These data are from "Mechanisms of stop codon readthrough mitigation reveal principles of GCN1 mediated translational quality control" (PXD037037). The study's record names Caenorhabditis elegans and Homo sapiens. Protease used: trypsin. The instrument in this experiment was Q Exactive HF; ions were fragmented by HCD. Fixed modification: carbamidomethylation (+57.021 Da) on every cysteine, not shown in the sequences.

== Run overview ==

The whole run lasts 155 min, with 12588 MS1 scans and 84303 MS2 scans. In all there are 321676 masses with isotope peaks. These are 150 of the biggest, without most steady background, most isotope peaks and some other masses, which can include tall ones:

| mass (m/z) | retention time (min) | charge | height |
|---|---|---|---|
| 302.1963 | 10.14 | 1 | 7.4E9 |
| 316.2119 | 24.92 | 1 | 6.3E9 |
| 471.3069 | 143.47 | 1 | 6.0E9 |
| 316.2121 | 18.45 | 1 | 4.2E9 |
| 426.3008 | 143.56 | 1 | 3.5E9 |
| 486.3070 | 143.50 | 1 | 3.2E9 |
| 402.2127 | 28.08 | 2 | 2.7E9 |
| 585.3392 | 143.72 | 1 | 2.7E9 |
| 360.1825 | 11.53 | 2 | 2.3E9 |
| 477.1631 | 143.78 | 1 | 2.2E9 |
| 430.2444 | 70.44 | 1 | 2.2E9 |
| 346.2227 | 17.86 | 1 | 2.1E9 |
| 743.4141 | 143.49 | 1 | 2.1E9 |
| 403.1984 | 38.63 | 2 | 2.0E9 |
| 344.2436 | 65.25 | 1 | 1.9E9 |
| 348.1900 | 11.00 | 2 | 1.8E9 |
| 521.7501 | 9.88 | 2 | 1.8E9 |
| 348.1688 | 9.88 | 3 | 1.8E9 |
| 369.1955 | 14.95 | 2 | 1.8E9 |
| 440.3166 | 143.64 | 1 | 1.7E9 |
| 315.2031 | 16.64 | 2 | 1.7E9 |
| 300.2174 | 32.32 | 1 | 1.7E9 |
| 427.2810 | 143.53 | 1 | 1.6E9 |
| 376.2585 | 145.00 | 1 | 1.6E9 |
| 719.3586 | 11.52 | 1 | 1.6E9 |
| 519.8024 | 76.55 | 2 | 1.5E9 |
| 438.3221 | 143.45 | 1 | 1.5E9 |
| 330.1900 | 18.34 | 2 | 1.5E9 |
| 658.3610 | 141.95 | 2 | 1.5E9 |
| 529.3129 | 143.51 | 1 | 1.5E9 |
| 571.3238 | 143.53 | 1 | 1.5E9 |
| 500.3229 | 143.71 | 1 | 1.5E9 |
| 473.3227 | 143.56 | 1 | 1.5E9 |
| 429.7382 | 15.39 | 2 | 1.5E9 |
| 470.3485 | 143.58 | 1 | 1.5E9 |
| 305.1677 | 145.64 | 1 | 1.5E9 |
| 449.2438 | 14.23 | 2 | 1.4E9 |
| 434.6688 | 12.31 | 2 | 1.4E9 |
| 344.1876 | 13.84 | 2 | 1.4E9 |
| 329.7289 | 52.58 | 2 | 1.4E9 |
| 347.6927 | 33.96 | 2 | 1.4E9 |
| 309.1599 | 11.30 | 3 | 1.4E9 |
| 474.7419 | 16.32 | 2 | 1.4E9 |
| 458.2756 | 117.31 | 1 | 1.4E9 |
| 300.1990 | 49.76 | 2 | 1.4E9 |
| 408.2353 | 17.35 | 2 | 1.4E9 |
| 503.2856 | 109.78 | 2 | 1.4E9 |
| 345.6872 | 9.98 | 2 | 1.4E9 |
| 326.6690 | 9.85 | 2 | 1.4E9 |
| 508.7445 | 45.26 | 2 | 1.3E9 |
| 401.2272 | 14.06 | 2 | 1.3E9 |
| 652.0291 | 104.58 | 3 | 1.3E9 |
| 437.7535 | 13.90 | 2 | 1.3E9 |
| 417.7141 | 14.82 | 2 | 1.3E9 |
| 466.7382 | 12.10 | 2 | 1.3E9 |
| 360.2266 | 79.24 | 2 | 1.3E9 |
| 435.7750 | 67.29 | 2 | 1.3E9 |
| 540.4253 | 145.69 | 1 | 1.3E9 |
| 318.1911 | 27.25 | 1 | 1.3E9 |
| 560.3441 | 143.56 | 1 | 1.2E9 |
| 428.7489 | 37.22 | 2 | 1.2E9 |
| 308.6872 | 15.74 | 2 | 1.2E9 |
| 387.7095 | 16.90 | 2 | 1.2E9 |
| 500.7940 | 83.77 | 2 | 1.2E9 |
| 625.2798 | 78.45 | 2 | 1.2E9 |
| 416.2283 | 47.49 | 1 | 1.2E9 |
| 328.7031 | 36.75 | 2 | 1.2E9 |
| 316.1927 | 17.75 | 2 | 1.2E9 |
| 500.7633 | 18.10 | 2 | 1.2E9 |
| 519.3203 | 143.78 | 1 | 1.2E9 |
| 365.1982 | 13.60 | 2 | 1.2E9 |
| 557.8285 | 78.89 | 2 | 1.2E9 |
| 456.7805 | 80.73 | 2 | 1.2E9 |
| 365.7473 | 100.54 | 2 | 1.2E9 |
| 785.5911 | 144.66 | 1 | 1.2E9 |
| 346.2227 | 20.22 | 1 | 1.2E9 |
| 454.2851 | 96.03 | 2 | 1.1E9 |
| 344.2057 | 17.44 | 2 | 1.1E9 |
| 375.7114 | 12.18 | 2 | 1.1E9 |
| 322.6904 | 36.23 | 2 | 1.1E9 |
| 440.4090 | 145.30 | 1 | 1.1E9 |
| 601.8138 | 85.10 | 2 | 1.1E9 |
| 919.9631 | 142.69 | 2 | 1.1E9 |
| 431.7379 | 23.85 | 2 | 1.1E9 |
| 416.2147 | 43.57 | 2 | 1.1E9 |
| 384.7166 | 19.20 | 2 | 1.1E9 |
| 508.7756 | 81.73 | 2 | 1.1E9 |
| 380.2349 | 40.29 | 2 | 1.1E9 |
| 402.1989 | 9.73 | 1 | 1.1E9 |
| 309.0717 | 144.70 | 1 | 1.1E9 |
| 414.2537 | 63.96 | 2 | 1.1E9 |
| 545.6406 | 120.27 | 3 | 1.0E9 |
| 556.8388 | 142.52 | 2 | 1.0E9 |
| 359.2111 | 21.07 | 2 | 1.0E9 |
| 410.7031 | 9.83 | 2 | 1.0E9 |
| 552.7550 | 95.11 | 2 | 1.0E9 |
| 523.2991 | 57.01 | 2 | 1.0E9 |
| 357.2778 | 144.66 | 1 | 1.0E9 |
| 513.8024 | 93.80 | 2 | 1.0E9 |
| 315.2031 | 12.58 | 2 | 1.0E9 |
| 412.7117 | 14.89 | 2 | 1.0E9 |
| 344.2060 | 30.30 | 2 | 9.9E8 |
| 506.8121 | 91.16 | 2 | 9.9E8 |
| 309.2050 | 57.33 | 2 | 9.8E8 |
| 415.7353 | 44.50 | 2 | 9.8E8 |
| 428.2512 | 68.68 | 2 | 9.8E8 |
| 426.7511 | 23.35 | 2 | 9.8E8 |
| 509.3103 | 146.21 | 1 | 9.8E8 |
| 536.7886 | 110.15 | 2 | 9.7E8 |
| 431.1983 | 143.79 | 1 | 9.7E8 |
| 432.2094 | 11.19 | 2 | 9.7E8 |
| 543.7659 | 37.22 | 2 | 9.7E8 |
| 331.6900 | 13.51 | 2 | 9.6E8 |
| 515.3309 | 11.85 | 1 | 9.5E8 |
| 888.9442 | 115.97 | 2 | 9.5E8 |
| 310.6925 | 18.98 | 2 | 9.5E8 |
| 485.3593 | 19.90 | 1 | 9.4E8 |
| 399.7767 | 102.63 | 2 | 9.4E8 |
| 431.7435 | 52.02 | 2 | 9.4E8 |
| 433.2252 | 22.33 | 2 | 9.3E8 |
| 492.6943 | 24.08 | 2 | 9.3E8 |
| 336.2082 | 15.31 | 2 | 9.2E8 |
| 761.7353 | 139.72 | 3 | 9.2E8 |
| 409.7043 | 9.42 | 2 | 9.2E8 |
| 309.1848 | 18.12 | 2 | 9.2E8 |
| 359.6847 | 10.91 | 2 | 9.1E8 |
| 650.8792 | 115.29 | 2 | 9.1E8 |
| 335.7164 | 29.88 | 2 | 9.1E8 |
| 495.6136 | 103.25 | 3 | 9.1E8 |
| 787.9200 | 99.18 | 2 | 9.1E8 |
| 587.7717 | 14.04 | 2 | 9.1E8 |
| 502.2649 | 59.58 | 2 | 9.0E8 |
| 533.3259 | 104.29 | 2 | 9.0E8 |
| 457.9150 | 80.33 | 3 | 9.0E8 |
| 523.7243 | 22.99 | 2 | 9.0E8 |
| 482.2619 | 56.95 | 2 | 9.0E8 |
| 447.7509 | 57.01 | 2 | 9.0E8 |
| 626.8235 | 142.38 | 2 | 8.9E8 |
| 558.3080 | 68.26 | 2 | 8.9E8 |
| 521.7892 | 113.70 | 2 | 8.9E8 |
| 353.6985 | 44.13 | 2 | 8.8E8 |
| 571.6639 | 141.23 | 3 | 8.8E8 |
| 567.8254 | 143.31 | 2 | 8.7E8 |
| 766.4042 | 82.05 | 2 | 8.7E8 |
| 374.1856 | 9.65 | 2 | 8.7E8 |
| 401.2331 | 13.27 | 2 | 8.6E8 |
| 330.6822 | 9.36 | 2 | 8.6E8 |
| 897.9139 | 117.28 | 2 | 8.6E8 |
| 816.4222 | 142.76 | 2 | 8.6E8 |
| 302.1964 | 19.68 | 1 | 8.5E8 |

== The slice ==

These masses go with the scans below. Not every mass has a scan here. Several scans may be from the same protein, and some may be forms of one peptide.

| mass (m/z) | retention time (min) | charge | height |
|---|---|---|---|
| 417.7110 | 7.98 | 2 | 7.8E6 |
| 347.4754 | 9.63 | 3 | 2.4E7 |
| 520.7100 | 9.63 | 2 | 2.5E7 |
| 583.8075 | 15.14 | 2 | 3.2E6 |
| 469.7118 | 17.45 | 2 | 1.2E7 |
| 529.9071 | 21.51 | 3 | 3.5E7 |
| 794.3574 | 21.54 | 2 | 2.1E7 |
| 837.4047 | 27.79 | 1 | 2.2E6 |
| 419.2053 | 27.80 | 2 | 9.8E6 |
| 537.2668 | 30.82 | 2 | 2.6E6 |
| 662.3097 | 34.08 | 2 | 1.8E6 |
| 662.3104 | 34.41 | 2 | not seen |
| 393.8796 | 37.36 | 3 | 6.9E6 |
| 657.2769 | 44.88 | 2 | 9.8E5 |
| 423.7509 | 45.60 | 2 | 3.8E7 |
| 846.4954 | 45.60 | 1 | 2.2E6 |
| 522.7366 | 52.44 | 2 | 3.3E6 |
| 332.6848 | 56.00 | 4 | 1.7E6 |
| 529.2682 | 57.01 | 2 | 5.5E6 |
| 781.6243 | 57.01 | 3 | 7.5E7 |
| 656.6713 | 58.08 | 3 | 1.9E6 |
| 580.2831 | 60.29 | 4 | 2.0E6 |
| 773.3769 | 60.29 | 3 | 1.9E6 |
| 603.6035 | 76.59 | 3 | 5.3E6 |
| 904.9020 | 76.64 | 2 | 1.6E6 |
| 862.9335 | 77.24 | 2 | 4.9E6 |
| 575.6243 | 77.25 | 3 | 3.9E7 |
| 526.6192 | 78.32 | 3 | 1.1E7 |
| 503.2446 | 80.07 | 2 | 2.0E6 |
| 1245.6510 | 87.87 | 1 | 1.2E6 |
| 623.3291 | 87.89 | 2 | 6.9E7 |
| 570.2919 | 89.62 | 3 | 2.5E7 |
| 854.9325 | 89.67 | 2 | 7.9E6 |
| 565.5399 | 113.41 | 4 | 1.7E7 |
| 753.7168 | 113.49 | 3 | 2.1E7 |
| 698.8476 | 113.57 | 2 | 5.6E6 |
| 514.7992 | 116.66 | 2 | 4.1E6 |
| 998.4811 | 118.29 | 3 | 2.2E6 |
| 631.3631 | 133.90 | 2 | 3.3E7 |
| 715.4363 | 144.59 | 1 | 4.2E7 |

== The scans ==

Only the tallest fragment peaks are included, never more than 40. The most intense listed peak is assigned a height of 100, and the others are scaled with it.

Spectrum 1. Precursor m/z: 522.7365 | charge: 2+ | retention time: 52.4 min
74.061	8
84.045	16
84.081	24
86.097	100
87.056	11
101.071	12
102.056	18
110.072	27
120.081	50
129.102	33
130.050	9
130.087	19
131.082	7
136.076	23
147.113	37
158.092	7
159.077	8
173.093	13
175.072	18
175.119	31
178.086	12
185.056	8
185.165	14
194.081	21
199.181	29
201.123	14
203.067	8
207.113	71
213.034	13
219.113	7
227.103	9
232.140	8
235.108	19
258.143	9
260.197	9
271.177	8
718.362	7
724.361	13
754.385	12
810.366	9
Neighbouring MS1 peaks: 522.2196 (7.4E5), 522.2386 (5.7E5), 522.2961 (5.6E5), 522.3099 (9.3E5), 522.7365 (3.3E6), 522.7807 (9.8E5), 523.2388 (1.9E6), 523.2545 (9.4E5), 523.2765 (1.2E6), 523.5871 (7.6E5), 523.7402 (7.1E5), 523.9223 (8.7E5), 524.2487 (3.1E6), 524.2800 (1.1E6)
Suggested sequence: SFSDADFQK
Estimated probability: 0.90
Other possibilities: none
Source protein: Secreted protein (CELE_F35A5.2, Q20006)
Peak identities: a2 at 207.113, imm F at 120.081, y1 at 147.113, y1-H2O at 129.102, imm K-NH3 at 84.081, y1-NH3 at 130.087, b2 at 235.108, imm Q-NH3 at 84.045, imm Q at 101.071, y7 at 810.366, y2-NH3 at 258.143

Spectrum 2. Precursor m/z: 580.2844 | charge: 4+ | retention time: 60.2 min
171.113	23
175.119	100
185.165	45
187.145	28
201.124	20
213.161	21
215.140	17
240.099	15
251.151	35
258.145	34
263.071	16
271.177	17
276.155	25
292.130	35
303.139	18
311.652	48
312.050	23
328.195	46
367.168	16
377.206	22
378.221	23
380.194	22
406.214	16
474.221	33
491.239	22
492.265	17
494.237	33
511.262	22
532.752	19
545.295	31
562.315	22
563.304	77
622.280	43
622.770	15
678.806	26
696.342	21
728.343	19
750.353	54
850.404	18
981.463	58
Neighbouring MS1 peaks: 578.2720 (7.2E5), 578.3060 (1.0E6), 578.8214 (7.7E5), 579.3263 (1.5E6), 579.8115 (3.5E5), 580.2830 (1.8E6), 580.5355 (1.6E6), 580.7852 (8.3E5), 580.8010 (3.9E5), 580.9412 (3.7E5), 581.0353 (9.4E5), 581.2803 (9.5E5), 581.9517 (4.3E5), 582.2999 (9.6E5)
Suggested sequence: LHENQQIVIDM(ox)PEHNVEEK
Estimated probability: 0.99
Other possibilities: none
Source protein: CTP synthase (ctps-1, A0A8S4QD99)
Peak identities: y8 at 981.463, b6 at 750.353, b5++ at 311.652, b2 at 251.151, y2-H2O at 258.145, b4 at 494.237, y11++ at 678.806, y2 at 276.155, b3 at 380.194, y8++ at 491.239, y12-CH4SO++ at 696.342, y12++ at 728.343, b5-NH3++ at 303.139, b6-NH3++ at 367.168

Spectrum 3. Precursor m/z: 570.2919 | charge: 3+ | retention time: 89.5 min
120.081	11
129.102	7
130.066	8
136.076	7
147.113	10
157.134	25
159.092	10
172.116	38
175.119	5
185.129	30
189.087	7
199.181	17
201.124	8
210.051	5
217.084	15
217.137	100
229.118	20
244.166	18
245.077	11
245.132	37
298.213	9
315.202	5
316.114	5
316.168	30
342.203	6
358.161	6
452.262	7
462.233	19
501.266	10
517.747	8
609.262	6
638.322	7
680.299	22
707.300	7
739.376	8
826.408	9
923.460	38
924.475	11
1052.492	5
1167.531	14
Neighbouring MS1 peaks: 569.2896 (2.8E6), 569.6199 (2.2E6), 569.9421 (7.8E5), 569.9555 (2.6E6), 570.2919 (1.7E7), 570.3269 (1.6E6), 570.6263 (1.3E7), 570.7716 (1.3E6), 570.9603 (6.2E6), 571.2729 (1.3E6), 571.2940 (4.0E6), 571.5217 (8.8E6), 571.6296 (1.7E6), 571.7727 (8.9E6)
Suggested sequence: MLALIDEPSTGEHAPK
Estimated probability: 0.99
Other possibilities: none
Source protein: Transcriptional activator plp-1 (plp-1, Q94230)
Peak identities: a2 at 217.137, y9 at 923.460, b2 at 245.132, LA internal at 185.129, b3 at 316.168, LA-CO internal at 157.134, ID internal at 229.118, y9++ at 462.233, y2 at 244.166, DE-CO internal at 217.084, y11 at 1167.531, DE internal at 245.077, y1 at 147.113, y8 at 826.408, LAL internal at 298.213, y10-H2O++ at 517.747, y7 at 739.376, ID-CO internal at 201.124, y1-H2O at 129.102, y6 at 638.322, ST internal at 189.087, y4 at 452.262, PSTGEH internal at 609.262, IDE internal at 358.161, LID internal at 342.203, y3 at 315.202

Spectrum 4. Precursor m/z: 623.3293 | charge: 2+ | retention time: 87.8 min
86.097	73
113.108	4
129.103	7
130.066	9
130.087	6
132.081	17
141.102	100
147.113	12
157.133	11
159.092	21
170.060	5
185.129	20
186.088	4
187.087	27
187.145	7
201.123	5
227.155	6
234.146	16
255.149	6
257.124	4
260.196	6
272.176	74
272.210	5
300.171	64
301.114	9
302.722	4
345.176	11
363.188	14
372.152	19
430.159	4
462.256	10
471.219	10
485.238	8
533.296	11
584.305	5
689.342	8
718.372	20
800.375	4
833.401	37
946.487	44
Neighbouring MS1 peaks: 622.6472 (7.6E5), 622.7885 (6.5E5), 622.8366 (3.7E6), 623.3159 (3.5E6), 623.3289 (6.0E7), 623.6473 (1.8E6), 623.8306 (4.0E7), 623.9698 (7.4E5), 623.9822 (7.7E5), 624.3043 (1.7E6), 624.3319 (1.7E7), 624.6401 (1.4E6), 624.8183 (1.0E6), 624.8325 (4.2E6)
Suggested sequence: LWIDGQAVESK
Estimated probability: 0.99
Other possibilities: none
Source protein: Probable methylmalonate-semialdehyde/malonate-semialdehyde dehydrogenase [acylating], mitochondrial (alh-8, P52713)
Peak identities: a2 at 272.176, imm L/I at 86.097, b2 at 300.171, y9 at 946.487, y8 at 833.401, imm W at 159.092, y7 at 718.372, DGQA internal at 372.152, y2 at 234.146, y3 at 363.188, y1 at 147.113, y5 at 533.296, y3-H2O at 345.176, y4 at 462.256, DGQ internal at 301.114, y1-H2O at 129.103, y1-NH3 at 130.087, GQA internal at 257.124, GQ internal at 186.088

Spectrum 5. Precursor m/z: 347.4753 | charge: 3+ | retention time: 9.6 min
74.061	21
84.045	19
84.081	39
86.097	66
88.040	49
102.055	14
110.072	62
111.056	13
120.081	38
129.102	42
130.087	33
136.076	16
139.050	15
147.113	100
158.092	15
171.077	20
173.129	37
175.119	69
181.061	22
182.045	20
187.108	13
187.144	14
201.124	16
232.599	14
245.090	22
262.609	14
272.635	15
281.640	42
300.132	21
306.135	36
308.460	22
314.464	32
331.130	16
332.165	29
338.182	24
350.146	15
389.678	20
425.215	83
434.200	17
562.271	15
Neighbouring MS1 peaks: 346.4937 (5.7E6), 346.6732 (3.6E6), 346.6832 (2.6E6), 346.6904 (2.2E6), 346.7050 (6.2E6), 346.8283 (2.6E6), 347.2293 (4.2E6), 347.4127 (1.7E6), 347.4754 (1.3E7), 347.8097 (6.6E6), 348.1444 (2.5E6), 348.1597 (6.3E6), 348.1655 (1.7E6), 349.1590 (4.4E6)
Suggested sequence: DM(ox)DTHSYR
Estimated probability: 0.99
Other possibilities: none
Source protein: Probable methylmalonate-semialdehyde/malonate-semialdehyde dehydrogenase [acylating], mitochondrial (alh-8, P52713)
Peak identities: y3 at 425.215, y1 at 175.119, imm H at 110.072, a1 at 88.040, y4++ at 281.640, y5++ at 332.165, y2 at 338.182, imm T at 74.061, y6++ at 389.678, imm Y at 136.076, y4-H2O++ at 272.635, y1-NH3 at 158.092, y4 at 562.271

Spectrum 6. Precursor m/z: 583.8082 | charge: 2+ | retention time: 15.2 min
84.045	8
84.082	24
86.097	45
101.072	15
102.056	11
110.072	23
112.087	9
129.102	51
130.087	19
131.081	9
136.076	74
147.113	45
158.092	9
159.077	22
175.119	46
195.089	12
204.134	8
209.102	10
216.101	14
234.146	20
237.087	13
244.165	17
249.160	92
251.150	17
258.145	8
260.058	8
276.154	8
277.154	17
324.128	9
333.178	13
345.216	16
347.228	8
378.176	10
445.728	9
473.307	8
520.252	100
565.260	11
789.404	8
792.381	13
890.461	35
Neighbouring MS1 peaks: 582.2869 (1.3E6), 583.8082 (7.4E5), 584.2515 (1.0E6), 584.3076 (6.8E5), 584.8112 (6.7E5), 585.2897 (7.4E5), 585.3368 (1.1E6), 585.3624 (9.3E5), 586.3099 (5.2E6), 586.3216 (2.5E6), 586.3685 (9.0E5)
Suggested sequence: YITNSDKPTK
Estimated probability: 0.99
Other possibilities: none
Source protein: Transthyretin-like family protein (ttr-32, Q95Y92)
Peak identities: a2 at 249.160, imm Y at 136.076, y1-H2O at 129.102, imm L/I at 86.097, y1 at 147.113, y8 at 890.461, imm K-NH3 at 84.082, y1-NH3 at 130.087, b2 at 277.154, y3 at 345.216, y8++ at 445.728, y7 at 789.404, y4 at 473.307

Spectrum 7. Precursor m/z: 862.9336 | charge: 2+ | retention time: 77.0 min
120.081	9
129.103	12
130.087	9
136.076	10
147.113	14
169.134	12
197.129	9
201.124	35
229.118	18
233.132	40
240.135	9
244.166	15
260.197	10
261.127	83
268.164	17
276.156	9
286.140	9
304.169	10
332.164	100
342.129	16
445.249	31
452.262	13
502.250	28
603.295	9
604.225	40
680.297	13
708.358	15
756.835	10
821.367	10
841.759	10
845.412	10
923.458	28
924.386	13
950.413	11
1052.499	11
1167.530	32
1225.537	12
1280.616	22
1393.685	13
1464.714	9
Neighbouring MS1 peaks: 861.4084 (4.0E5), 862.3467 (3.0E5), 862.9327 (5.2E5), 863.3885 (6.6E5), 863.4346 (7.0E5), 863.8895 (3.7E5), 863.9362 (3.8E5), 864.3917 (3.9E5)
Relative to scan 3, this peptide measures about 16.00 Da heavier. Shared peaks include scan 3's y1, y2, y4, y9 and y11. Moved by the same mass: scan 3's b2 to 261.127, b3 to 332.164.
Suggested sequence: M(ox)LALIDEPSTGEHAPK
Estimated probability: 0.99
Other possibilities: none
Source protein: Transcriptional activator plp-1 (plp-1, Q94230)
Peak identities: b3 at 332.164, b2 at 261.127, a2 at 233.132, y11 at 1167.530, b4 at 445.249, y9 at 923.458, y12 at 1280.616, b3-CH4SO at 268.164, DEP internal at 342.129, y2 at 244.166, y1 at 147.113, y13 at 1393.685, y4 at 452.262, y1-H2O at 129.103, y10 at 1052.499, a3 at 304.169, b2-CH4SO at 197.129, y1-NH3 at 130.087
Further peaks fit a co-eluting peptide: DIGSQFQEAM(ox)TPEEK/2 at m/z 863.39, with b2 at 229.118, y2 at 276.156, b3 at 286.140, y4 at 502.250, y5 at 603.295, y7 at 821.367, y8 at 950.413, y10 at 1225.537

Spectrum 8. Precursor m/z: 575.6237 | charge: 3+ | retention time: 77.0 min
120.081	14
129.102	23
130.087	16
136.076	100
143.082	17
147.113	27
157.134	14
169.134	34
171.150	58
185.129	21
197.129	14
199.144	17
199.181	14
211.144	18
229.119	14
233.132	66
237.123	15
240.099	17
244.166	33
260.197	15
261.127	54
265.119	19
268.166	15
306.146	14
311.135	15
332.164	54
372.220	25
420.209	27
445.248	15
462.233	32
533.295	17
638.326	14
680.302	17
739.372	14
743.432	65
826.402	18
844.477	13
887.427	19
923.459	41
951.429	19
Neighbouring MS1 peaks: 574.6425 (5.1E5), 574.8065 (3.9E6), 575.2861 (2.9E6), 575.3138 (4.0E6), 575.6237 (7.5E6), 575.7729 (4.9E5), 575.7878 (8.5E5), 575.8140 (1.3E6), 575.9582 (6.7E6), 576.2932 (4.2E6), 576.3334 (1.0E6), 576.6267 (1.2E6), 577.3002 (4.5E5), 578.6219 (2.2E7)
The same neutral mass as scan 7, at another charge and at about the same time. The peaks in common include that scan's b2, b3, b4, y1, y2 and y9.
Suggested sequence: M(ox)LALIDEPSTGEHAPK
Estimated probability: 0.99
Other possibilities: none
Source protein: Transcriptional activator plp-1 (plp-1, Q94230)
Peak identities: a2 at 233.132, b3 at 332.164, b2 at 261.127, y9 at 923.459, y2 at 244.166, y9++ at 462.233, y1 at 147.113, y1-H2O at 129.102, y8 at 826.402, y1-NH3 at 130.087, b3-CH4SO at 268.166, b4 at 445.248, y7 at 739.372, y6 at 638.326, b2-CH4SO at 197.129

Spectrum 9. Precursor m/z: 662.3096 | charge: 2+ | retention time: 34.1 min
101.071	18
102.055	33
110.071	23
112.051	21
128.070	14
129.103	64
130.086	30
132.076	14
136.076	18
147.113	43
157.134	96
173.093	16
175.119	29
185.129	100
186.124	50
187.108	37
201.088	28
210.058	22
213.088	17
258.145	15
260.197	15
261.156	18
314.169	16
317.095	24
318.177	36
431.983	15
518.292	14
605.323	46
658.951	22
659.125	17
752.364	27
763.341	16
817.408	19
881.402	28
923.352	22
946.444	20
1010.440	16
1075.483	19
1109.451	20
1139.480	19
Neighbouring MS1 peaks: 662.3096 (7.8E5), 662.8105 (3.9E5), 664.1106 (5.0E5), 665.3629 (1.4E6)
Suggested sequence: LAEEEM(ox)SSLGNK
Estimated probability: 0.99
Other possibilities: none
Source protein: Coiled-coil domain-containing protein (CELE_Y73E7A.1, Q9GUM1)
Peak identities: b2 at 185.129, a2 at 157.134, y1-H2O at 129.103, y6 at 605.323, y1 at 147.113, y3 at 318.177, imm E at 102.055, y1-NH3 at 130.086, AE internal at 201.088, y8 at 881.402, y7 at 752.364, y9-CH4SO at 946.444, y10 at 1139.480, y10-CH4SO at 1075.483, y8-CH4SO at 817.408, y2 at 261.156, AE-CO internal at 173.093, y9 at 1010.440, b3 at 314.169, SLG internal at 258.145, y5 at 518.292

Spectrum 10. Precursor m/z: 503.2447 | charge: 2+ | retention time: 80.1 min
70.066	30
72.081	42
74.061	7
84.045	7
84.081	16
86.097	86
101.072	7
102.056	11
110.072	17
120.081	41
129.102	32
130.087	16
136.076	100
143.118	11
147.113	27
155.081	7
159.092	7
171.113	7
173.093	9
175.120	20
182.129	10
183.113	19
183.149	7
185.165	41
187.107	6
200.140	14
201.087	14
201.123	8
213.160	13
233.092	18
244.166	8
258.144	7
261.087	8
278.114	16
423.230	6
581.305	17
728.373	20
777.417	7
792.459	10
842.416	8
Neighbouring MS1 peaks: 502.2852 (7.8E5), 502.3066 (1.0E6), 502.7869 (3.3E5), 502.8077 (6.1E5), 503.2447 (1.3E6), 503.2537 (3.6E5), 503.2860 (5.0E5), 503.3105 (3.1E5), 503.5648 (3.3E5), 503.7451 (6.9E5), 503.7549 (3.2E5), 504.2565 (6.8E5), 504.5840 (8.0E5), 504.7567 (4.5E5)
Suggested sequence: YNFGTTFR
Estimated probability: 0.99
Other possibilities: none
Source protein: Probable GMP synthase [glutamine-hydrolyzing] (gmps-1, Q09580)
Peak identities: imm Y at 136.076, imm F at 120.081, y6 at 728.373, y1 at 175.120, y5 at 581.305, b2 at 278.114, y7 at 842.416, b2-NH3 at 261.087, imm T at 74.061

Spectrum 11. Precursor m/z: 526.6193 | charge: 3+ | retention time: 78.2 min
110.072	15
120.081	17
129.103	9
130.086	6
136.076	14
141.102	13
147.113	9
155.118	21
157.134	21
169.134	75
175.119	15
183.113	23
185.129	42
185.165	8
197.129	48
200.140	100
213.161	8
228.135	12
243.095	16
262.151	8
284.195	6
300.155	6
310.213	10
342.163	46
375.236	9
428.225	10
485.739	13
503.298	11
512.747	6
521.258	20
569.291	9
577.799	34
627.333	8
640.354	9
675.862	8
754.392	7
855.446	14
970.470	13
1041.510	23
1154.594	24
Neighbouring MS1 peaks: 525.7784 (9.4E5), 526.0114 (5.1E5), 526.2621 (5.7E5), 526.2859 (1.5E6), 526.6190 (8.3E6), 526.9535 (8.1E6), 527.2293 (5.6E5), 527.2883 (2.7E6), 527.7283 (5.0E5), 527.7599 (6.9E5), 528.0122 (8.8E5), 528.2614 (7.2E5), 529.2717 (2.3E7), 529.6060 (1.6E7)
Suggested sequence: NIPVLADTNHQISR
Estimated probability: 0.99
Other possibilities: none
Source protein: Peroxiredoxin prdx-2 (prdx-2, A0A0K3AUJ9)
Peak identities: a2 at 200.140, PV-CO internal at 169.134, PV internal at 197.129, LA internal at 185.129, y10++ at 577.799, y10 at 1154.594, y9 at 1041.510, LA-CO internal at 157.134, y9++ at 521.258, y1 at 175.119, imm H at 110.072, y7 at 855.446, y8 at 970.470, y8++ at 485.739, b2 at 228.135, y4 at 503.298, y7++ at 428.225, IPV internal at 310.213, y5 at 640.354, y3 at 375.236, y10-NH3++ at 569.291, y2 at 262.151, VL-CO internal at 185.165, y12++ at 675.862, y11++ at 627.333, VL internal at 213.161, y6 at 754.392, VLA internal at 284.195, y9-NH3++ at 512.747, LAD internal at 300.155

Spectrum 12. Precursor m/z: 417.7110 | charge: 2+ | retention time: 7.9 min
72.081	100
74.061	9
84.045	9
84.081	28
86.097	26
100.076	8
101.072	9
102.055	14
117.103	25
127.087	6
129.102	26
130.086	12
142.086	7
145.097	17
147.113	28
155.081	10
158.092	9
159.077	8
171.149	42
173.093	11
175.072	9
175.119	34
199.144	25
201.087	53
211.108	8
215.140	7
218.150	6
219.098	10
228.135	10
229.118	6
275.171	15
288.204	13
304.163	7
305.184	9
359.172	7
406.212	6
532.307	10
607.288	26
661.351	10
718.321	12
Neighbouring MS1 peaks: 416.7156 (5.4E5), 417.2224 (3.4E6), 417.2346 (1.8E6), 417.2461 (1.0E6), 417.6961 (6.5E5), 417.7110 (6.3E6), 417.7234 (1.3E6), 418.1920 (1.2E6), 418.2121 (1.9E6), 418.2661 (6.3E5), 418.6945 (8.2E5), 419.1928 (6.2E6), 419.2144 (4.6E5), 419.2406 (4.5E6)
Suggested sequence: VQSNMGAK
Estimated probability: 0.99
Other possibilities: none
Source protein: Probable methylmalonate-semialdehyde/malonate-semialdehyde dehydrogenase [acylating], mitochondrial (alh-8, P52713)
Peak identities: imm V at 72.081, imm K-NH3 at 84.081, y1 at 147.113, y1-H2O at 129.102, y6 at 607.288, y3 at 275.171, y7-NH3 at 718.321, y1-NH3 at 130.086, b2 at 228.135, imm Q at 101.072, imm Q-NH3 at 84.045, b2-NH3 at 211.108, y7-H2O++ at 359.172, y4 at 406.212, y2 at 218.150

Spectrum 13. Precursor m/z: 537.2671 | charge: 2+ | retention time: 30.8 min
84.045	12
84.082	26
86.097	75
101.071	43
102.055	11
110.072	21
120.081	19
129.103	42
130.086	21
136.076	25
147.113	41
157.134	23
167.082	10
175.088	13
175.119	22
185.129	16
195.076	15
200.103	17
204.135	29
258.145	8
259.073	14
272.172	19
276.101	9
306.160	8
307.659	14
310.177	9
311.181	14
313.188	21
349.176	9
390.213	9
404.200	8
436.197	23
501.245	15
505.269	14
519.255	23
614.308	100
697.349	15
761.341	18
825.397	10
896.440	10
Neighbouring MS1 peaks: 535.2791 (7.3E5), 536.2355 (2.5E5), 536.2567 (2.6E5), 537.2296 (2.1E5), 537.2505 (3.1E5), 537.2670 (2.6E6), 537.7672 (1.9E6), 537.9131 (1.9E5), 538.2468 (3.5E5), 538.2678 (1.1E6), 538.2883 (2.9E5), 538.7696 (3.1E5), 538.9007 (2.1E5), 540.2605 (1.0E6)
Suggested sequence: IAQM(ox)PMNPR
Estimated probability: 0.99
Other possibilities: none
Source protein: Transcriptional activator plp-1 (plp-1, Q94230)
Peak identities: y5 at 614.308, imm L/I at 86.097, imm Q at 101.071, a2 at 157.134, y1 at 175.119, b3 at 313.188, y2 at 272.172, y6 at 761.341, b2 at 185.129, y6-CH4SO at 697.349, p-CH4SO++ at 505.269, y5++ at 307.659, imm Q-NH3 at 84.045, y8-CH4SO at 896.440

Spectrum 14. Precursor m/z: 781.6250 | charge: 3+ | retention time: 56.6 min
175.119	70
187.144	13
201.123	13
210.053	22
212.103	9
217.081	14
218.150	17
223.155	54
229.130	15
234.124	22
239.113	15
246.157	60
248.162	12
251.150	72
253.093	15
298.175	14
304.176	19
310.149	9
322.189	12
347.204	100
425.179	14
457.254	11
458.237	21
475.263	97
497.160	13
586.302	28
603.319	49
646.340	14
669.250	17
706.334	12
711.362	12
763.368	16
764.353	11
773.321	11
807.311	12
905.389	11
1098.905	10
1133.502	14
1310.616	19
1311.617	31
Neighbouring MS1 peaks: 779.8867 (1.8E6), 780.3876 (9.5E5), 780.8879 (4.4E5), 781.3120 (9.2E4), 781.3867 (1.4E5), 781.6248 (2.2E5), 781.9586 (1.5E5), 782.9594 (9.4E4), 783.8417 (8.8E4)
Suggested sequence: no peptide assigned

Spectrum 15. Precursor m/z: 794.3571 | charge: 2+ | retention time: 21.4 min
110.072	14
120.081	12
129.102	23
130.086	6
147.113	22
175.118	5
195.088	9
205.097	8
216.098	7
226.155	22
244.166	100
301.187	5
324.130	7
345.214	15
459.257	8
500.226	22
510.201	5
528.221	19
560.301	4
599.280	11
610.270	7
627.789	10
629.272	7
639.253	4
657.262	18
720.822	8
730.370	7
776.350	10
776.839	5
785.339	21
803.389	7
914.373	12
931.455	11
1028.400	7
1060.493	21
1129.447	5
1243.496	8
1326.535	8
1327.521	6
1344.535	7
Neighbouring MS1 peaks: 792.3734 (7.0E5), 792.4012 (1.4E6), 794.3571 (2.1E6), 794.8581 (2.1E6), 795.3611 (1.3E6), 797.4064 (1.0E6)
Suggested sequence: FGEGHEQENTNTPK
Estimated probability: 0.99
Other possibilities: none
Source protein: Transcriptional activator plp-1 (plp-1, Q94230)
Peak identities: y2 at 244.166, y1-H2O at 129.102, a5 at 500.226, y1 at 147.113, y2-H2O at 226.155, y9 at 1060.493, b5 at 528.221, b6 at 657.262, y3 at 345.214, imm H at 110.072, b8 at 914.373, imm F at 120.081, y8 at 931.455, y10++ at 599.280, y11++ at 627.789, GH internal at 195.088, y13++ at 720.822, b2 at 205.097, b12-H2O at 1326.535, b11 at 1243.496, y4 at 459.257, a6 at 629.272, y7 at 803.389, b9 at 1028.400, EGH internal at 324.130, b12 at 1344.535, NT internal at 216.098, b12-NH3 at 1327.521, y1-NH3 at 130.086, b10 at 1129.447, b6-H2O at 639.253, y5 at 560.301

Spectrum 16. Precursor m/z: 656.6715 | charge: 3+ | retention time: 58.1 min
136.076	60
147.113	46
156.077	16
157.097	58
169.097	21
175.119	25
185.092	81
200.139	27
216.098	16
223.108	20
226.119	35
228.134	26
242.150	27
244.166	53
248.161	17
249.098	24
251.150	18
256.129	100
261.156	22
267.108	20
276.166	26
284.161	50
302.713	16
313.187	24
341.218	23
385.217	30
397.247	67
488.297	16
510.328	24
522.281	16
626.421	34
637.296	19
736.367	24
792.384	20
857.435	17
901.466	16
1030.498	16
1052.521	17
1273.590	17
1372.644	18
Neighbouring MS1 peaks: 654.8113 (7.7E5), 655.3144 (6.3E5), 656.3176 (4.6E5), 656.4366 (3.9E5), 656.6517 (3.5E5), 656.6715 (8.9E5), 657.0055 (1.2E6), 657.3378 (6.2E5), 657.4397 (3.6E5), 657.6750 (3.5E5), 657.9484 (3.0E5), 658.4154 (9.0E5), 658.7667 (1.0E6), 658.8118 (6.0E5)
Suggested sequence: SPALQVVNEEEHLHHTK
Estimated probability: 0.99
Other possibilities: none
Source protein: CTP synthase (ctps-1, A0A8S4QD99)
Peak identities: b3 at 256.129, b2 at 185.092, a2 at 157.097, y1 at 147.113, y3 at 385.217, LQ internal at 242.150, a3 at 228.134, EH-H2O internal at 249.098, y12++ at 736.367, ALQ internal at 313.187, LQV internal at 341.218, PA internal at 169.097, b14++ at 792.384, EH internal at 267.108, y10++ at 637.296, HL internal at 251.150, y11 at 1372.644, y10 at 1273.590, y2 at 248.161, y7 at 901.466, y4 at 522.281, y8 at 1030.498

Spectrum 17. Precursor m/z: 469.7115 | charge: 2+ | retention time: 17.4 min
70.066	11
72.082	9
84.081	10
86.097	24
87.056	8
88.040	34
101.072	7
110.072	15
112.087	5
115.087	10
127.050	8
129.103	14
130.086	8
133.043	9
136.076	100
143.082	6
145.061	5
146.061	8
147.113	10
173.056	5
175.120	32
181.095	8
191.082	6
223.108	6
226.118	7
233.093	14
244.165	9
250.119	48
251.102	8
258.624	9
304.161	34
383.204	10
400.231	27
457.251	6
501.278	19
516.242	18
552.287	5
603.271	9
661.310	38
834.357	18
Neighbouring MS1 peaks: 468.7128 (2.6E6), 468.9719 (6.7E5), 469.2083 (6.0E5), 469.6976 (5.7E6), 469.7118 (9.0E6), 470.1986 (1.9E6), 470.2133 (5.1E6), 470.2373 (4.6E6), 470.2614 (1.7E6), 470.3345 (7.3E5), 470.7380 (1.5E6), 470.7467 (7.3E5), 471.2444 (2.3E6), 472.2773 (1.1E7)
Suggested sequence: NYCTPQR
Estimated probability: 0.98
Other possibilities: none
Source protein: NADH dehydrogenase [ubiquinone] 1 alpha subcomplex subunit 1 (ndua-1, Q9U3H4)
Peak identities: imm Y at 136.076, a2 at 250.119, y5 at 661.310, y1 at 175.120, y3 at 400.231, y4 at 501.278, imm P at 70.066, y3-NH3 at 383.204, imm C(cam) at 133.043, a1 at 87.056, PQ internal at 226.118, imm Q at 101.072, imm R-NH3 at 112.087

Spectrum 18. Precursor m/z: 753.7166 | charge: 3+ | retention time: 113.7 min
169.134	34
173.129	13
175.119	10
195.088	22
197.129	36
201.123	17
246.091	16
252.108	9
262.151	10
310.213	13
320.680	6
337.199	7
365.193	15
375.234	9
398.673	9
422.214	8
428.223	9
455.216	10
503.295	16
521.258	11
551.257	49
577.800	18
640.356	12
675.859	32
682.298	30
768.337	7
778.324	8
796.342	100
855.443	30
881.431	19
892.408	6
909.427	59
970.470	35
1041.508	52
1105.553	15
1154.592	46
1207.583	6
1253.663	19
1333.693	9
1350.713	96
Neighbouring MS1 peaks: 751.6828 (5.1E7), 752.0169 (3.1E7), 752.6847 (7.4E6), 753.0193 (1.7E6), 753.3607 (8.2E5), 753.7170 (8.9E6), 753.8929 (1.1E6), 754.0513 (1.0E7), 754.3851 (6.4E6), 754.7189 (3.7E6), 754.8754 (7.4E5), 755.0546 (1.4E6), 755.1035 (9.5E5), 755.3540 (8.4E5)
Compared with scan 11, the neutral mass is about 681.29 Da heavier. The peaks in common include scan 11's y7, y7++, y8, y9, y9++, y10, y10++ and y12++. Moved by the same mass: scan 11's b2 to 909.427 (b9 here).
Suggested sequence: HGGLGEMNIPVLADTNHQISR
Estimated probability: 0.99
Other possibilities: none
Source protein: Peroxiredoxin prdx-2 (prdx-2, A0A0K3AUJ9)
Peak identities: b8 at 796.342, y12 at 1350.713, b9 at 909.427, y9 at 1041.508, b6 at 551.257, y10 at 1154.592, PV internal at 197.129, y8 at 970.470, PV-CO internal at 169.134, y12++ at 675.859, y7 at 855.443, b7 at 682.298, b2 at 195.088, a9 at 881.431, y11 at 1253.663, y10++ at 577.800, IS internal at 201.123, y4 at 503.295, MN internal at 246.091, b11 at 1105.553, b4 at 365.193, IS-CO internal at 173.129, IPV internal at 310.213, y5 at 640.356, y9++ at 521.258, y1 at 175.119, y2 at 262.151, b9++ at 455.216, b8++ at 398.673, y12-NH3 at 1333.693, y3 at 375.234, b3 at 252.108, y7++ at 428.223, b5 at 422.214, b8-H2O at 778.324, a4 at 337.199, y5++ at 320.680

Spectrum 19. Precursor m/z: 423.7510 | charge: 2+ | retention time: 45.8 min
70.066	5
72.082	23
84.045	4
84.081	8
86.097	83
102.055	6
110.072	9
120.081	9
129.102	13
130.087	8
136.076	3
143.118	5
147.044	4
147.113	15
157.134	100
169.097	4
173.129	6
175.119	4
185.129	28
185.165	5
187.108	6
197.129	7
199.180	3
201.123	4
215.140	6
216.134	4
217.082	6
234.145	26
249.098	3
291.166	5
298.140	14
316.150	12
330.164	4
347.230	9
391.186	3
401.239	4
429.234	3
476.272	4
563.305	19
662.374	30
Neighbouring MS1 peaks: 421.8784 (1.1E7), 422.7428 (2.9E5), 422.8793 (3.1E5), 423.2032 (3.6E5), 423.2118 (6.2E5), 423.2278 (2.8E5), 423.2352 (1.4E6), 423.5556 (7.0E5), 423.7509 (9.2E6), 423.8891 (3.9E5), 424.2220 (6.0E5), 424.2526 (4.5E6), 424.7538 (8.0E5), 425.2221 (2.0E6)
Suggested sequence: AIVSEISK
Estimated probability: 0.99
Other possibilities: none
Source protein: Transcriptional activator plp-1 (plp-1, Q94230)
Peak identities: a2 at 157.134, imm L/I at 86.097, y6 at 662.374, b2 at 185.129, y2 at 234.145, imm V at 72.082, y5 at 563.305, y1 at 147.113, VSE-H2O internal at 298.140, y1-H2O at 129.102, VSE internal at 316.150, y3 at 347.230, y1-NH3 at 130.087, imm K-NH3 at 84.081, imm E at 102.055, SE internal at 217.082, IS-CO internal at 173.129, VS internal at 187.108, y4 at 476.272, IS internal at 201.123, y2-H2O at 216.134, VS-H2O internal at 169.097, SEI internal at 330.164, imm E-H2O at 84.045, IVSE internal at 429.234

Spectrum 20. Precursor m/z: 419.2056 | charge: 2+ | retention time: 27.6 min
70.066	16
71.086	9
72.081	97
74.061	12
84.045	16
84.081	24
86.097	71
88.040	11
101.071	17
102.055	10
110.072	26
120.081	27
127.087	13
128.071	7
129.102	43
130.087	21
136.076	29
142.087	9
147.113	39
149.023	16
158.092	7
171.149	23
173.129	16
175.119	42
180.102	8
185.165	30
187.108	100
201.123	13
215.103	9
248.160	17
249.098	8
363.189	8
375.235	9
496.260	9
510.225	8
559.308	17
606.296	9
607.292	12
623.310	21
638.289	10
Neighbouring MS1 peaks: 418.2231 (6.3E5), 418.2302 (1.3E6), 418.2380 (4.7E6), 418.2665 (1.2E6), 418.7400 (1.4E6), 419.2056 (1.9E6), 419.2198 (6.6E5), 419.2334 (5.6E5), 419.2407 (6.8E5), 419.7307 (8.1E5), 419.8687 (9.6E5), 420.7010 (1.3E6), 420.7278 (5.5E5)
Suggested sequence: DVLM(ox)DTK
Estimated probability: 0.90
Other possibilities: none
Source protein: Transthyretin-like family protein (ttr-32, Q95Y92)
Peak identities: a2 at 187.108, imm V at 72.081, imm L/I at 86.097, y1-H2O at 129.102, y1 at 147.113, imm K-NH3 at 84.081, y5 at 623.310, y1-NH3 at 130.087, y2 at 248.160, y5-CH4SO at 559.308, imm T at 74.061, a1 at 88.040, b2 at 215.103, y4 at 510.225, y3 at 363.189

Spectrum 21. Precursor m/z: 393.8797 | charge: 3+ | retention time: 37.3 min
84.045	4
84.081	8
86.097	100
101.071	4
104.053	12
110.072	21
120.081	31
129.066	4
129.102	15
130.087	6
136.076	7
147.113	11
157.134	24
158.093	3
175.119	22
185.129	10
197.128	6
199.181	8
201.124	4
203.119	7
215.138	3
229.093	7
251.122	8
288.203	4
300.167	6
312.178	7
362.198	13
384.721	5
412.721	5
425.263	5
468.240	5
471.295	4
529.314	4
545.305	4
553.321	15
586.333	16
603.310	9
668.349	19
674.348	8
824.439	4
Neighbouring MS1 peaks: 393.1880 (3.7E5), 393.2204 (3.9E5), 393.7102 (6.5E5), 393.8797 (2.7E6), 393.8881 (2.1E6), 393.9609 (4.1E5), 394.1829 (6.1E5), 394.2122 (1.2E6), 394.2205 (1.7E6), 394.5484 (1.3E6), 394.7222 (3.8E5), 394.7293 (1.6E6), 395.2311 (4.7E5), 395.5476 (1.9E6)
Suggested sequence: LAGGGGVDGAIHR
Estimated probability: 0.99
Other possibilities: none
Source protein: Macro domain-containing protein (B0035.3, Q17432)
Peak identities: imm L/I at 86.097, a2 at 157.134, y1 at 175.119, imm H at 110.072, y6 at 668.349, y5 at 553.321, b2 at 185.129, GGGG internal at 229.093, y2 at 312.178, y8++ at 412.721, y3 at 425.263, y8 at 824.439, AG-CO internal at 101.071, AG internal at 129.066, y1-NH3 at 158.093

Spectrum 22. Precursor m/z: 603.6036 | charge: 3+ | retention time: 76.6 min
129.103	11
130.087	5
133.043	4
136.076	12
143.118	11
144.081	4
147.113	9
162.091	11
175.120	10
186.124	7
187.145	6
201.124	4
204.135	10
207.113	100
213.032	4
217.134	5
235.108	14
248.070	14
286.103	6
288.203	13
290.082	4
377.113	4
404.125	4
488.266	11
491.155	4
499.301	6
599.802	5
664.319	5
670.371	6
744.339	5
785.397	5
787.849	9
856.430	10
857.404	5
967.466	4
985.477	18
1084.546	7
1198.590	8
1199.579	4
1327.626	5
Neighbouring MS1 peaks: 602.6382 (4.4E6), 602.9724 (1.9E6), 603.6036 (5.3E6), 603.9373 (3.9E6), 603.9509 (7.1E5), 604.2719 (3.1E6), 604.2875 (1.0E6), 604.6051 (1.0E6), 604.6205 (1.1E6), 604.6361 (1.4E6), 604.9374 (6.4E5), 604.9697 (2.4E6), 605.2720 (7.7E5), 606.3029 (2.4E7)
Suggested sequence: SFSCENVEADRFYGK
Estimated probability: 0.99
Other possibilities: none
Source protein: ABC-type antigen peptide transporter (haf-4, Q9TZD9)
Peak identities: a2 at 207.113, y8 at 985.477, SC internal at 248.070, b2 at 235.108, imm Y at 136.076, y1-H2O at 129.103, y2 at 204.135, y7 at 856.430, y1 at 147.113, y13++ at 787.849, y10 at 1198.590, y2-H2O at 186.124, y9 at 1084.546, y5 at 670.371, y1-NH3 at 130.087, y11 at 1327.626, y12++ at 744.339, y11++ at 664.319, y10++ at 599.802, y6 at 785.397, CE internal at 290.082, SCE internal at 377.113, imm C(cam) at 133.043, SCEN internal at 491.155, y8-H2O at 967.466, CEN internal at 404.125

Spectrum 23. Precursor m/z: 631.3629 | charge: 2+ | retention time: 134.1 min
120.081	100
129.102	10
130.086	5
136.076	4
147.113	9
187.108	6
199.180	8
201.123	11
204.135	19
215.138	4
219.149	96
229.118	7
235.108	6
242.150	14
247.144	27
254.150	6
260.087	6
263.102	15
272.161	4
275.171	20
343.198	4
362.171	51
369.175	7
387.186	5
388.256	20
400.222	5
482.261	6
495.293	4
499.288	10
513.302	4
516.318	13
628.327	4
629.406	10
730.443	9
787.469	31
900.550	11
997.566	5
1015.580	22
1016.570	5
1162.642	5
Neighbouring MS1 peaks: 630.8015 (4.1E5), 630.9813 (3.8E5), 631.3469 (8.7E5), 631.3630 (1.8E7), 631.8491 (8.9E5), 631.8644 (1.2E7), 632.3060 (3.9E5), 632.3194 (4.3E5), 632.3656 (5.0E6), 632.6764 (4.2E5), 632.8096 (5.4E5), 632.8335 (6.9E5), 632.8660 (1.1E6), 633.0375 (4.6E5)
Suggested sequence: VFDLGTIQLAGK
Estimated probability: 0.99
Other possibilities: none
Source protein: Transthyretin-like family protein (ttr-32, Q95Y92)
Peak identities: imm F at 120.081, a2 at 219.149, b3 at 362.171, y8 at 787.469, b2 at 247.144, y10 at 1015.580, y4 at 388.256, y3 at 275.171, y2 at 204.135, FD internal at 263.102, IQ internal at 242.150, y5 at 516.318, DL-CO internal at 201.123, y9 at 900.550, y1-H2O at 129.102, y6 at 629.406, y5-NH3 at 499.288, y1 at 147.113, y7 at 730.443, DL internal at 229.118, y2-NH3 at 187.108, FD-CO internal at 235.108, LGT-H2O internal at 254.150, y1-NH3 at 130.086, DLGT internal at 387.186, y11 at 1162.642, GTIQ internal at 400.222, y10-H2O at 997.566, TIQ internal at 343.198, TI internal at 215.138, LGT internal at 272.161

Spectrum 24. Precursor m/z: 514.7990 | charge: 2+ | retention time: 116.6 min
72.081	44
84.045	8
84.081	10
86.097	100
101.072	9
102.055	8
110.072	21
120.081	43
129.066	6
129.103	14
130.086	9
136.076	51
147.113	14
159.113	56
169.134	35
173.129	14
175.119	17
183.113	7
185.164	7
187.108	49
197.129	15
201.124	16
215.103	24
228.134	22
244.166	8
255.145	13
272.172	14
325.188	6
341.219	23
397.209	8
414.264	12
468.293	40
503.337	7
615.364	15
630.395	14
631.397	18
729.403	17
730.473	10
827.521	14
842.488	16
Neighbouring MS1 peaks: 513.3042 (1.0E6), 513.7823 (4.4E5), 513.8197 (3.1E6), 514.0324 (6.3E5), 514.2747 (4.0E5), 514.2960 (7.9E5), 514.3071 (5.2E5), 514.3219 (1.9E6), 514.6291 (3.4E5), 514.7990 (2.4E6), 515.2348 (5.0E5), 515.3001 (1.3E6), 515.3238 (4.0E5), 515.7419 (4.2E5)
Suggested sequence: SVLNFPVPR
Estimated probability: 0.99
Other possibilities: none
Source protein: Transmembrane protein 104 homolog (C03A3.2, Q17598)
Peak identities: imm L/I at 86.097, a2 at 159.113, b2 at 187.108, imm V at 72.081, imm F at 120.081, y4 at 468.293, PV-CO internal at 169.134, LN internal at 228.134, y6 at 729.403, y1 at 175.119, y7 at 842.488, PV internal at 197.129, y5 at 615.364, y2 at 272.172, y2-NH3 at 255.145, b4-NH3 at 397.209

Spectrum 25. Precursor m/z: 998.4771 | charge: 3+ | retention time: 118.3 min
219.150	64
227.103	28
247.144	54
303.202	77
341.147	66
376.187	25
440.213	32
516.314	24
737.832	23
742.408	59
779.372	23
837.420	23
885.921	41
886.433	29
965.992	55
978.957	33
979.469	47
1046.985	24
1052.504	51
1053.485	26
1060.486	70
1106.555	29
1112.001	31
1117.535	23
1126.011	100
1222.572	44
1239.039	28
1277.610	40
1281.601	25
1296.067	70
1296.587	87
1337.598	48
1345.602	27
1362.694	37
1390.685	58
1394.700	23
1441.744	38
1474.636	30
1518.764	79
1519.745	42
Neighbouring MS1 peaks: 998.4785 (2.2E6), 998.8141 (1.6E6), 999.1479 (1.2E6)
Suggested sequence: VFEYIDREPQIQHN(deam)GEYMPENVVGK isolated at M+1
Estimated probability: 0.90
Other possibilities: none
Source protein: ABC-type antigen peptide transporter (haf-4, Q9TZD9)
Peak identities: b18++ at 1126.011, b12 at 1518.764, y3 at 303.202, b17++ at 1060.486, b21++ at 1296.067, PEN internal at 341.147, a2 at 219.150, y7 at 742.408, b11 at 1390.685, b2 at 247.144, b8 at 1052.504, y12 at 1337.598, y11 at 1222.572, b14++ at 885.921, b10 at 1277.610, a11 at 1362.694, b16++ at 978.957, PENV internal at 440.213, y13 at 1474.636, EP internal at 227.103, b20++ at 1239.039, b22++ at 1345.602, b3 at 376.187, y5 at 516.314, y13++ at 737.832

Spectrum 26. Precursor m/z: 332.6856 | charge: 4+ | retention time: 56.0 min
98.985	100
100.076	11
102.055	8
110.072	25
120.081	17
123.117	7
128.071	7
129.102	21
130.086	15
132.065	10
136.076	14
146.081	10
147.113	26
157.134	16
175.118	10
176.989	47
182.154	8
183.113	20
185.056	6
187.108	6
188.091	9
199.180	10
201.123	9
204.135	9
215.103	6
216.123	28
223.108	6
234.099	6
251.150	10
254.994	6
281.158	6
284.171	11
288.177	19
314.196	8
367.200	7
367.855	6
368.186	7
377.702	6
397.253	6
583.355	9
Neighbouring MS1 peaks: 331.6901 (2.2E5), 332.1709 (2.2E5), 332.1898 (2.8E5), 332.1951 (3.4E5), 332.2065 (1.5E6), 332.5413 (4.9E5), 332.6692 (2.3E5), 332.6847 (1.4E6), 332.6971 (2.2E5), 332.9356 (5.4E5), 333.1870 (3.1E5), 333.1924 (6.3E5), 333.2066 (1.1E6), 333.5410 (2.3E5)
Suggested sequence: ILPSYHHLYGK
Estimated probability: 0.99
Other possibilities: none
Source protein: Dynactin subunit 6 (dnc-6, Q9N3F1)
Peak identities: y1 at 147.113, imm H at 110.072, y1-H2O at 129.102, y1-NH3 at 130.086, imm Y at 136.076, a2 at 199.180, y2 at 204.135, y3 at 367.200, y6++ at 377.702, y9+++ at 367.855, y2-NH3 at 187.108

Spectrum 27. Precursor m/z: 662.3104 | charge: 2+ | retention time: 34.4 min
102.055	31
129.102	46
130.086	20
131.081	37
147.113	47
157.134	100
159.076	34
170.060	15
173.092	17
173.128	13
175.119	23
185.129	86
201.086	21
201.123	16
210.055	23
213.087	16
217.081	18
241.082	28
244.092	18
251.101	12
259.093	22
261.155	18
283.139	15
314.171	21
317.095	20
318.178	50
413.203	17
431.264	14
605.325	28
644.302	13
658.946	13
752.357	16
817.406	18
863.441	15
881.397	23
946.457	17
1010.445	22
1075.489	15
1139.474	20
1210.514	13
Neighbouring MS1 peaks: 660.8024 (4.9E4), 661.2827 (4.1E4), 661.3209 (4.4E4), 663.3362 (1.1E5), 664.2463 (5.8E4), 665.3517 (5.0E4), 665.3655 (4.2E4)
The same precursor as scan 9 and at about the same time. The peaks in common include scan 9's y1, y2, y3, y6, y7, y8, y9 and y10.
Suggested sequence: LAEEEM(ox)SSLGNK
Estimated probability: 0.99
Other possibilities: none
Source protein: Coiled-coil domain-containing protein (CELE_Y73E7A.1, Q9GUM1)
Peak identities: a2 at 157.134, b2 at 185.129, y3 at 318.178, y1 at 147.113, y1-H2O at 129.102, imm E at 102.055, y6 at 605.325, EE-H2O internal at 241.082, y8 at 881.397, EE internal at 259.093, y9 at 1010.445, b3 at 314.171, AE internal at 201.086, y1-NH3 at 130.086, y10 at 1139.474, y8-CH4SO at 817.406, y2 at 261.155, AE-CO internal at 173.092, SL internal at 201.123, y7 at 752.357, y10-CH4SO at 1075.489, y4 at 431.264, y11 at 1210.514, SL-CO internal at 173.128

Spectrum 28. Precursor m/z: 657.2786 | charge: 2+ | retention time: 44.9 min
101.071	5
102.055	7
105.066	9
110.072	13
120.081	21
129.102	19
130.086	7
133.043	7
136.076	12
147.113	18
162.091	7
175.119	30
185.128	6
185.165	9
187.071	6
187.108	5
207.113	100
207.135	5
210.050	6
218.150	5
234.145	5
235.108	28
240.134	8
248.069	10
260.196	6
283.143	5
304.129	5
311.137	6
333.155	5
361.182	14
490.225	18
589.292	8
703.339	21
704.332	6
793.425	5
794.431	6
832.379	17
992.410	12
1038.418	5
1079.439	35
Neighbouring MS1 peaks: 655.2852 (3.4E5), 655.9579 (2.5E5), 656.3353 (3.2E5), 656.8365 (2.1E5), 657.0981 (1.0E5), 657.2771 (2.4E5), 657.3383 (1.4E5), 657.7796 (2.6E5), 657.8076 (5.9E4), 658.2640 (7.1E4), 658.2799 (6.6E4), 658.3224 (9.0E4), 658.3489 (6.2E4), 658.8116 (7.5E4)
Relative to scan 22, this peptide measures about 495.25 Da lighter. Shared peaks include that scan's b2. Shifted by that mass: scan 22's y5 to 175.119 (y1 here), y7 to 361.182 (y3 here), y8 to 490.225 (y4 here), y9 to 589.292 (y5 here), y10 to 703.339 (y6 here).
Suggested sequence: SFSCENVEADR
Estimated probability: 0.99
Other possibilities: none
Source protein: ABC-type antigen peptide transporter (haf-4, Q9TZD9)
Peak identities: a2 at 207.113, y9 at 1079.439, y1 at 175.119, b2 at 235.108, imm F at 120.081, y6 at 703.339, y4 at 490.225, y7 at 832.379, y3 at 361.182, y8 at 992.410, SC internal at 248.069, y5 at 589.292, imm E at 102.055, imm C(cam) at 133.043, AD internal at 187.071, b3-H2O at 304.129

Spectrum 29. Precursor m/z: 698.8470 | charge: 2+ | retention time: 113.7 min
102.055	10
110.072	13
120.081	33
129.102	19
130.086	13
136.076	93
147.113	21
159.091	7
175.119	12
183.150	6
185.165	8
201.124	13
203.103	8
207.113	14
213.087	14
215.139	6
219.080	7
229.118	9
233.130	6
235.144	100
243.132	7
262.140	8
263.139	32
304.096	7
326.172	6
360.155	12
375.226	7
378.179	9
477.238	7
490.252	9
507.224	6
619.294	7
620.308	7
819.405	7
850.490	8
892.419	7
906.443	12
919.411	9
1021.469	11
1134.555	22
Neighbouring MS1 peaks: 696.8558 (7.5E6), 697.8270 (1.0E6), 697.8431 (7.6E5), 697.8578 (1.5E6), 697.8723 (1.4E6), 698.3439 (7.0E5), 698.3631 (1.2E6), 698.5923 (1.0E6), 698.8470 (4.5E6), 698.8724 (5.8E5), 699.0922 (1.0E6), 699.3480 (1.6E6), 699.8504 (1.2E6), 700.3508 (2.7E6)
Suggested sequence: YVLDSSLEDLDK
Estimated probability: 0.99
Other possibilities: none
Source protein: Zinc metalloproteinase nas-11 (nas-11, Q21432)
Peak identities: a2 at 235.144, imm Y at 136.076, b2 at 263.139, y10 at 1134.555, y1 at 147.113, y1-H2O at 129.102, y1-NH3 at 130.086, SL internal at 201.124, y8 at 906.443, y9 at 1021.469, imm E at 102.055, y4 at 490.252, LD internal at 229.118, y2 at 262.140, y3 at 375.226, y5 at 619.294, y7 at 819.405

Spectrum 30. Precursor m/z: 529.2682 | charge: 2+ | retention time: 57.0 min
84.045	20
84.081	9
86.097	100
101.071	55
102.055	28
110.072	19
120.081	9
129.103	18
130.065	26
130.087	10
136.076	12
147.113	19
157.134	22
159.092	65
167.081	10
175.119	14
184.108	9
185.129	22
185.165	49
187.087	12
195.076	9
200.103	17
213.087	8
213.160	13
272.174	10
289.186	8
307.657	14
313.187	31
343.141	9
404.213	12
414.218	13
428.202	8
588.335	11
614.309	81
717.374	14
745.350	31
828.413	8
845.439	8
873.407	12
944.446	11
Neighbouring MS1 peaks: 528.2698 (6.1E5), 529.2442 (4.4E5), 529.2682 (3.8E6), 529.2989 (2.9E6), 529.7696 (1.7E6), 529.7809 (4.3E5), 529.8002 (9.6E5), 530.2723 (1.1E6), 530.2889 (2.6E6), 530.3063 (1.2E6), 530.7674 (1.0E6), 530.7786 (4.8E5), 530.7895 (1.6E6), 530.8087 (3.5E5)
Compared with scan 13, this peptide measures about 16.00 Da lighter. The peaks in common include scan 13's b2, b3, y1, y2, y5 and y5++. Shifted by that mass: that scan's y6 to 745.350.
Suggested sequence: IAQMPMNPR
Estimated probability: 0.99
Other possibilities: none
Source protein: Transcriptional activator plp-1 (plp-1, Q94230)
Peak identities: imm L/I at 86.097, y5 at 614.309, imm Q at 101.071, b3 at 313.187, y6 at 745.350, a2 at 157.134, b2 at 185.129, imm Q-NH3 at 84.045, AQ internal at 200.103, y1 at 175.119, y5++ at 307.657, y7 at 873.407, y8 at 944.446, y2 at 272.174, PMN internal at 343.141
Further peaks fit a co-eluting peptide: IVQEALDAAK/2 at m/z 529.30, with y1 at 147.113, b2 at 213.160, y3 at 289.186, y4 at 404.213, y6 at 588.335, y7 at 717.374, y8 at 845.439

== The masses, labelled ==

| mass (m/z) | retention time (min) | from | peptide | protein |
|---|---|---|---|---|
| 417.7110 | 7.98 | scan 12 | VQSNMGAK | alh-8 |
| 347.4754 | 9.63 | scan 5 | DM(ox)DTHSYR | alh-8 |
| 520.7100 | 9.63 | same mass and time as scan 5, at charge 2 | DM(ox)DTHSYR | alh-8 |
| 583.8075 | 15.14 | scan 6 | YITNSDKPTK | ttr-32 |
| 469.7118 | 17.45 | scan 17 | NYCTPQR | ndua-1 |
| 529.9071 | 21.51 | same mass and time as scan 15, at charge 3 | FGEGHEQENTNTPK | plp-1 |
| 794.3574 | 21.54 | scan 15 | FGEGHEQENTNTPK | plp-1 |
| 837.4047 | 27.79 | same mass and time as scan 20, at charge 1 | DVLM(ox)DTK | ttr-32 |
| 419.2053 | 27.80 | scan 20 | DVLM(ox)DTK | ttr-32 |
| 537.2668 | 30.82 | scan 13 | IAQM(ox)PMNPR | plp-1 |
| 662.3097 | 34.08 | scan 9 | LAEEEM(ox)SSLGNK | Coiled-coil domain-containing protein (Q9GUM1) |
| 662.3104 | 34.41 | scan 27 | LAEEEM(ox)SSLGNK | Coiled-coil domain-containing protein (Q9GUM1) |
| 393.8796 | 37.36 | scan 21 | LAGGGGVDGAIHR | Macro domain-containing protein (Q17432) |
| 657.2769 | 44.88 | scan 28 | SFSCENVEADR | haf-4 |
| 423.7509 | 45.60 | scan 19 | AIVSEISK | plp-1 |
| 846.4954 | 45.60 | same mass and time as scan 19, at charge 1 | AIVSEISK | plp-1 |
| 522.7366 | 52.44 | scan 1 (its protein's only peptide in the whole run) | SFSDADFQK | Secreted protein (Q20006) (rests on one peptide) |
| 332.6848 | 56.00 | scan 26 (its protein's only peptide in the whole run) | ILPSYHHLYGK | dnc-6 (rests on one peptide) |
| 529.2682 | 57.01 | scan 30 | IAQMPMNPR | plp-1 |
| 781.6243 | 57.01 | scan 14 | unassigned | - |
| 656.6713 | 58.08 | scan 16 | SPALQVVNEEEHLHHTK | ctps-1 |
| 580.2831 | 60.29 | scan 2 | LHENQQIVIDM(ox)PEHNVEEK | ctps-1 |
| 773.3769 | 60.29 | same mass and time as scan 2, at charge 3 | LHENQQIVIDM(ox)PEHNVEEK | ctps-1 |
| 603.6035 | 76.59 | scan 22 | SFSCENVEADRFYGK | haf-4 |
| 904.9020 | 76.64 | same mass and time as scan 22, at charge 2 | SFSCENVEADRFYGK | haf-4 |
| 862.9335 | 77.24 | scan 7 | M(ox)LALIDEPSTGEHAPK | plp-1 |
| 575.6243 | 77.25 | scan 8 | M(ox)LALIDEPSTGEHAPK | plp-1 |
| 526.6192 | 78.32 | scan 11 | NIPVLADTNHQISR | prdx-2 |
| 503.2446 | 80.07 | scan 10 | YNFGTTFR | gmps-1 |
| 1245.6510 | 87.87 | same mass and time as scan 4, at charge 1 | LWIDGQAVESK | alh-8 |
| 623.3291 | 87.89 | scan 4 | LWIDGQAVESK | alh-8 |
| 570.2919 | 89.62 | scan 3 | MLALIDEPSTGEHAPK | plp-1 |
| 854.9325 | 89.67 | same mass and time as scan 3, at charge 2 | MLALIDEPSTGEHAPK | plp-1 |
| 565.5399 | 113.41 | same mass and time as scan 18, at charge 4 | HGGLGEMNIPVLADTNHQISR | prdx-2 |
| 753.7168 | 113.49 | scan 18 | HGGLGEMNIPVLADTNHQISR | prdx-2 |
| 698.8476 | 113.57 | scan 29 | YVLDSSLEDLDK | nas-11 |
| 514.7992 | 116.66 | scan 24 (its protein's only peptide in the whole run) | SVLNFPVPR | C03A3.2 (rests on one peptide) |
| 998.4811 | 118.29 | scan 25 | VFEYIDREPQIQHN(deam)GEYMPENVVGK isolated at M+1 | haf-4 |
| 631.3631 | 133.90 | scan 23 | VFDLGTIQLAGK | ttr-32 |
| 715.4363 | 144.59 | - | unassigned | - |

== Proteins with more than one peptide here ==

- Scans 2 and 16: 2 peptides of CTP synthase (ctps-1, A0A8S4QD99). These scans cover residues 455-473 and 638-654 of its 690 residues.
- Scans 3, 7, 8, 13, 15, 19 and 30: 4 peptides of Transcriptional activator plp-1 (plp-1, Q94230). These scans cover residues 64-87, 119-127 and 154-167 of its 226 residues.
- Scans 4, 5 and 12: 3 peptides of Probable methylmalonate-semialdehyde/malonate-semialdehyde dehydrogenase [acylating], mitochondrial (alh-8, P52713). These scans cover residues 32-42, 156-163 and 270-277 of its 523 residues.
- Scans 6, 20 and 23: 3 peptides of Transthyretin-like family protein (ttr-32, Q95Y92). These scans cover residues 47-53 and 106-127 of its 139 residues.
- Scans 11 and 18: 2 peptides of Peroxiredoxin prdx-2 (prdx-2, A0A0K3AUJ9). These scans cover residues 97-117 of its 201 residues.
- Scans 22, 25 and 28: 3 peptides of ABC-type antigen peptide transporter (haf-4, Q9TZD9). These scans cover residues 374-388 and 473-497 of its 787 residues.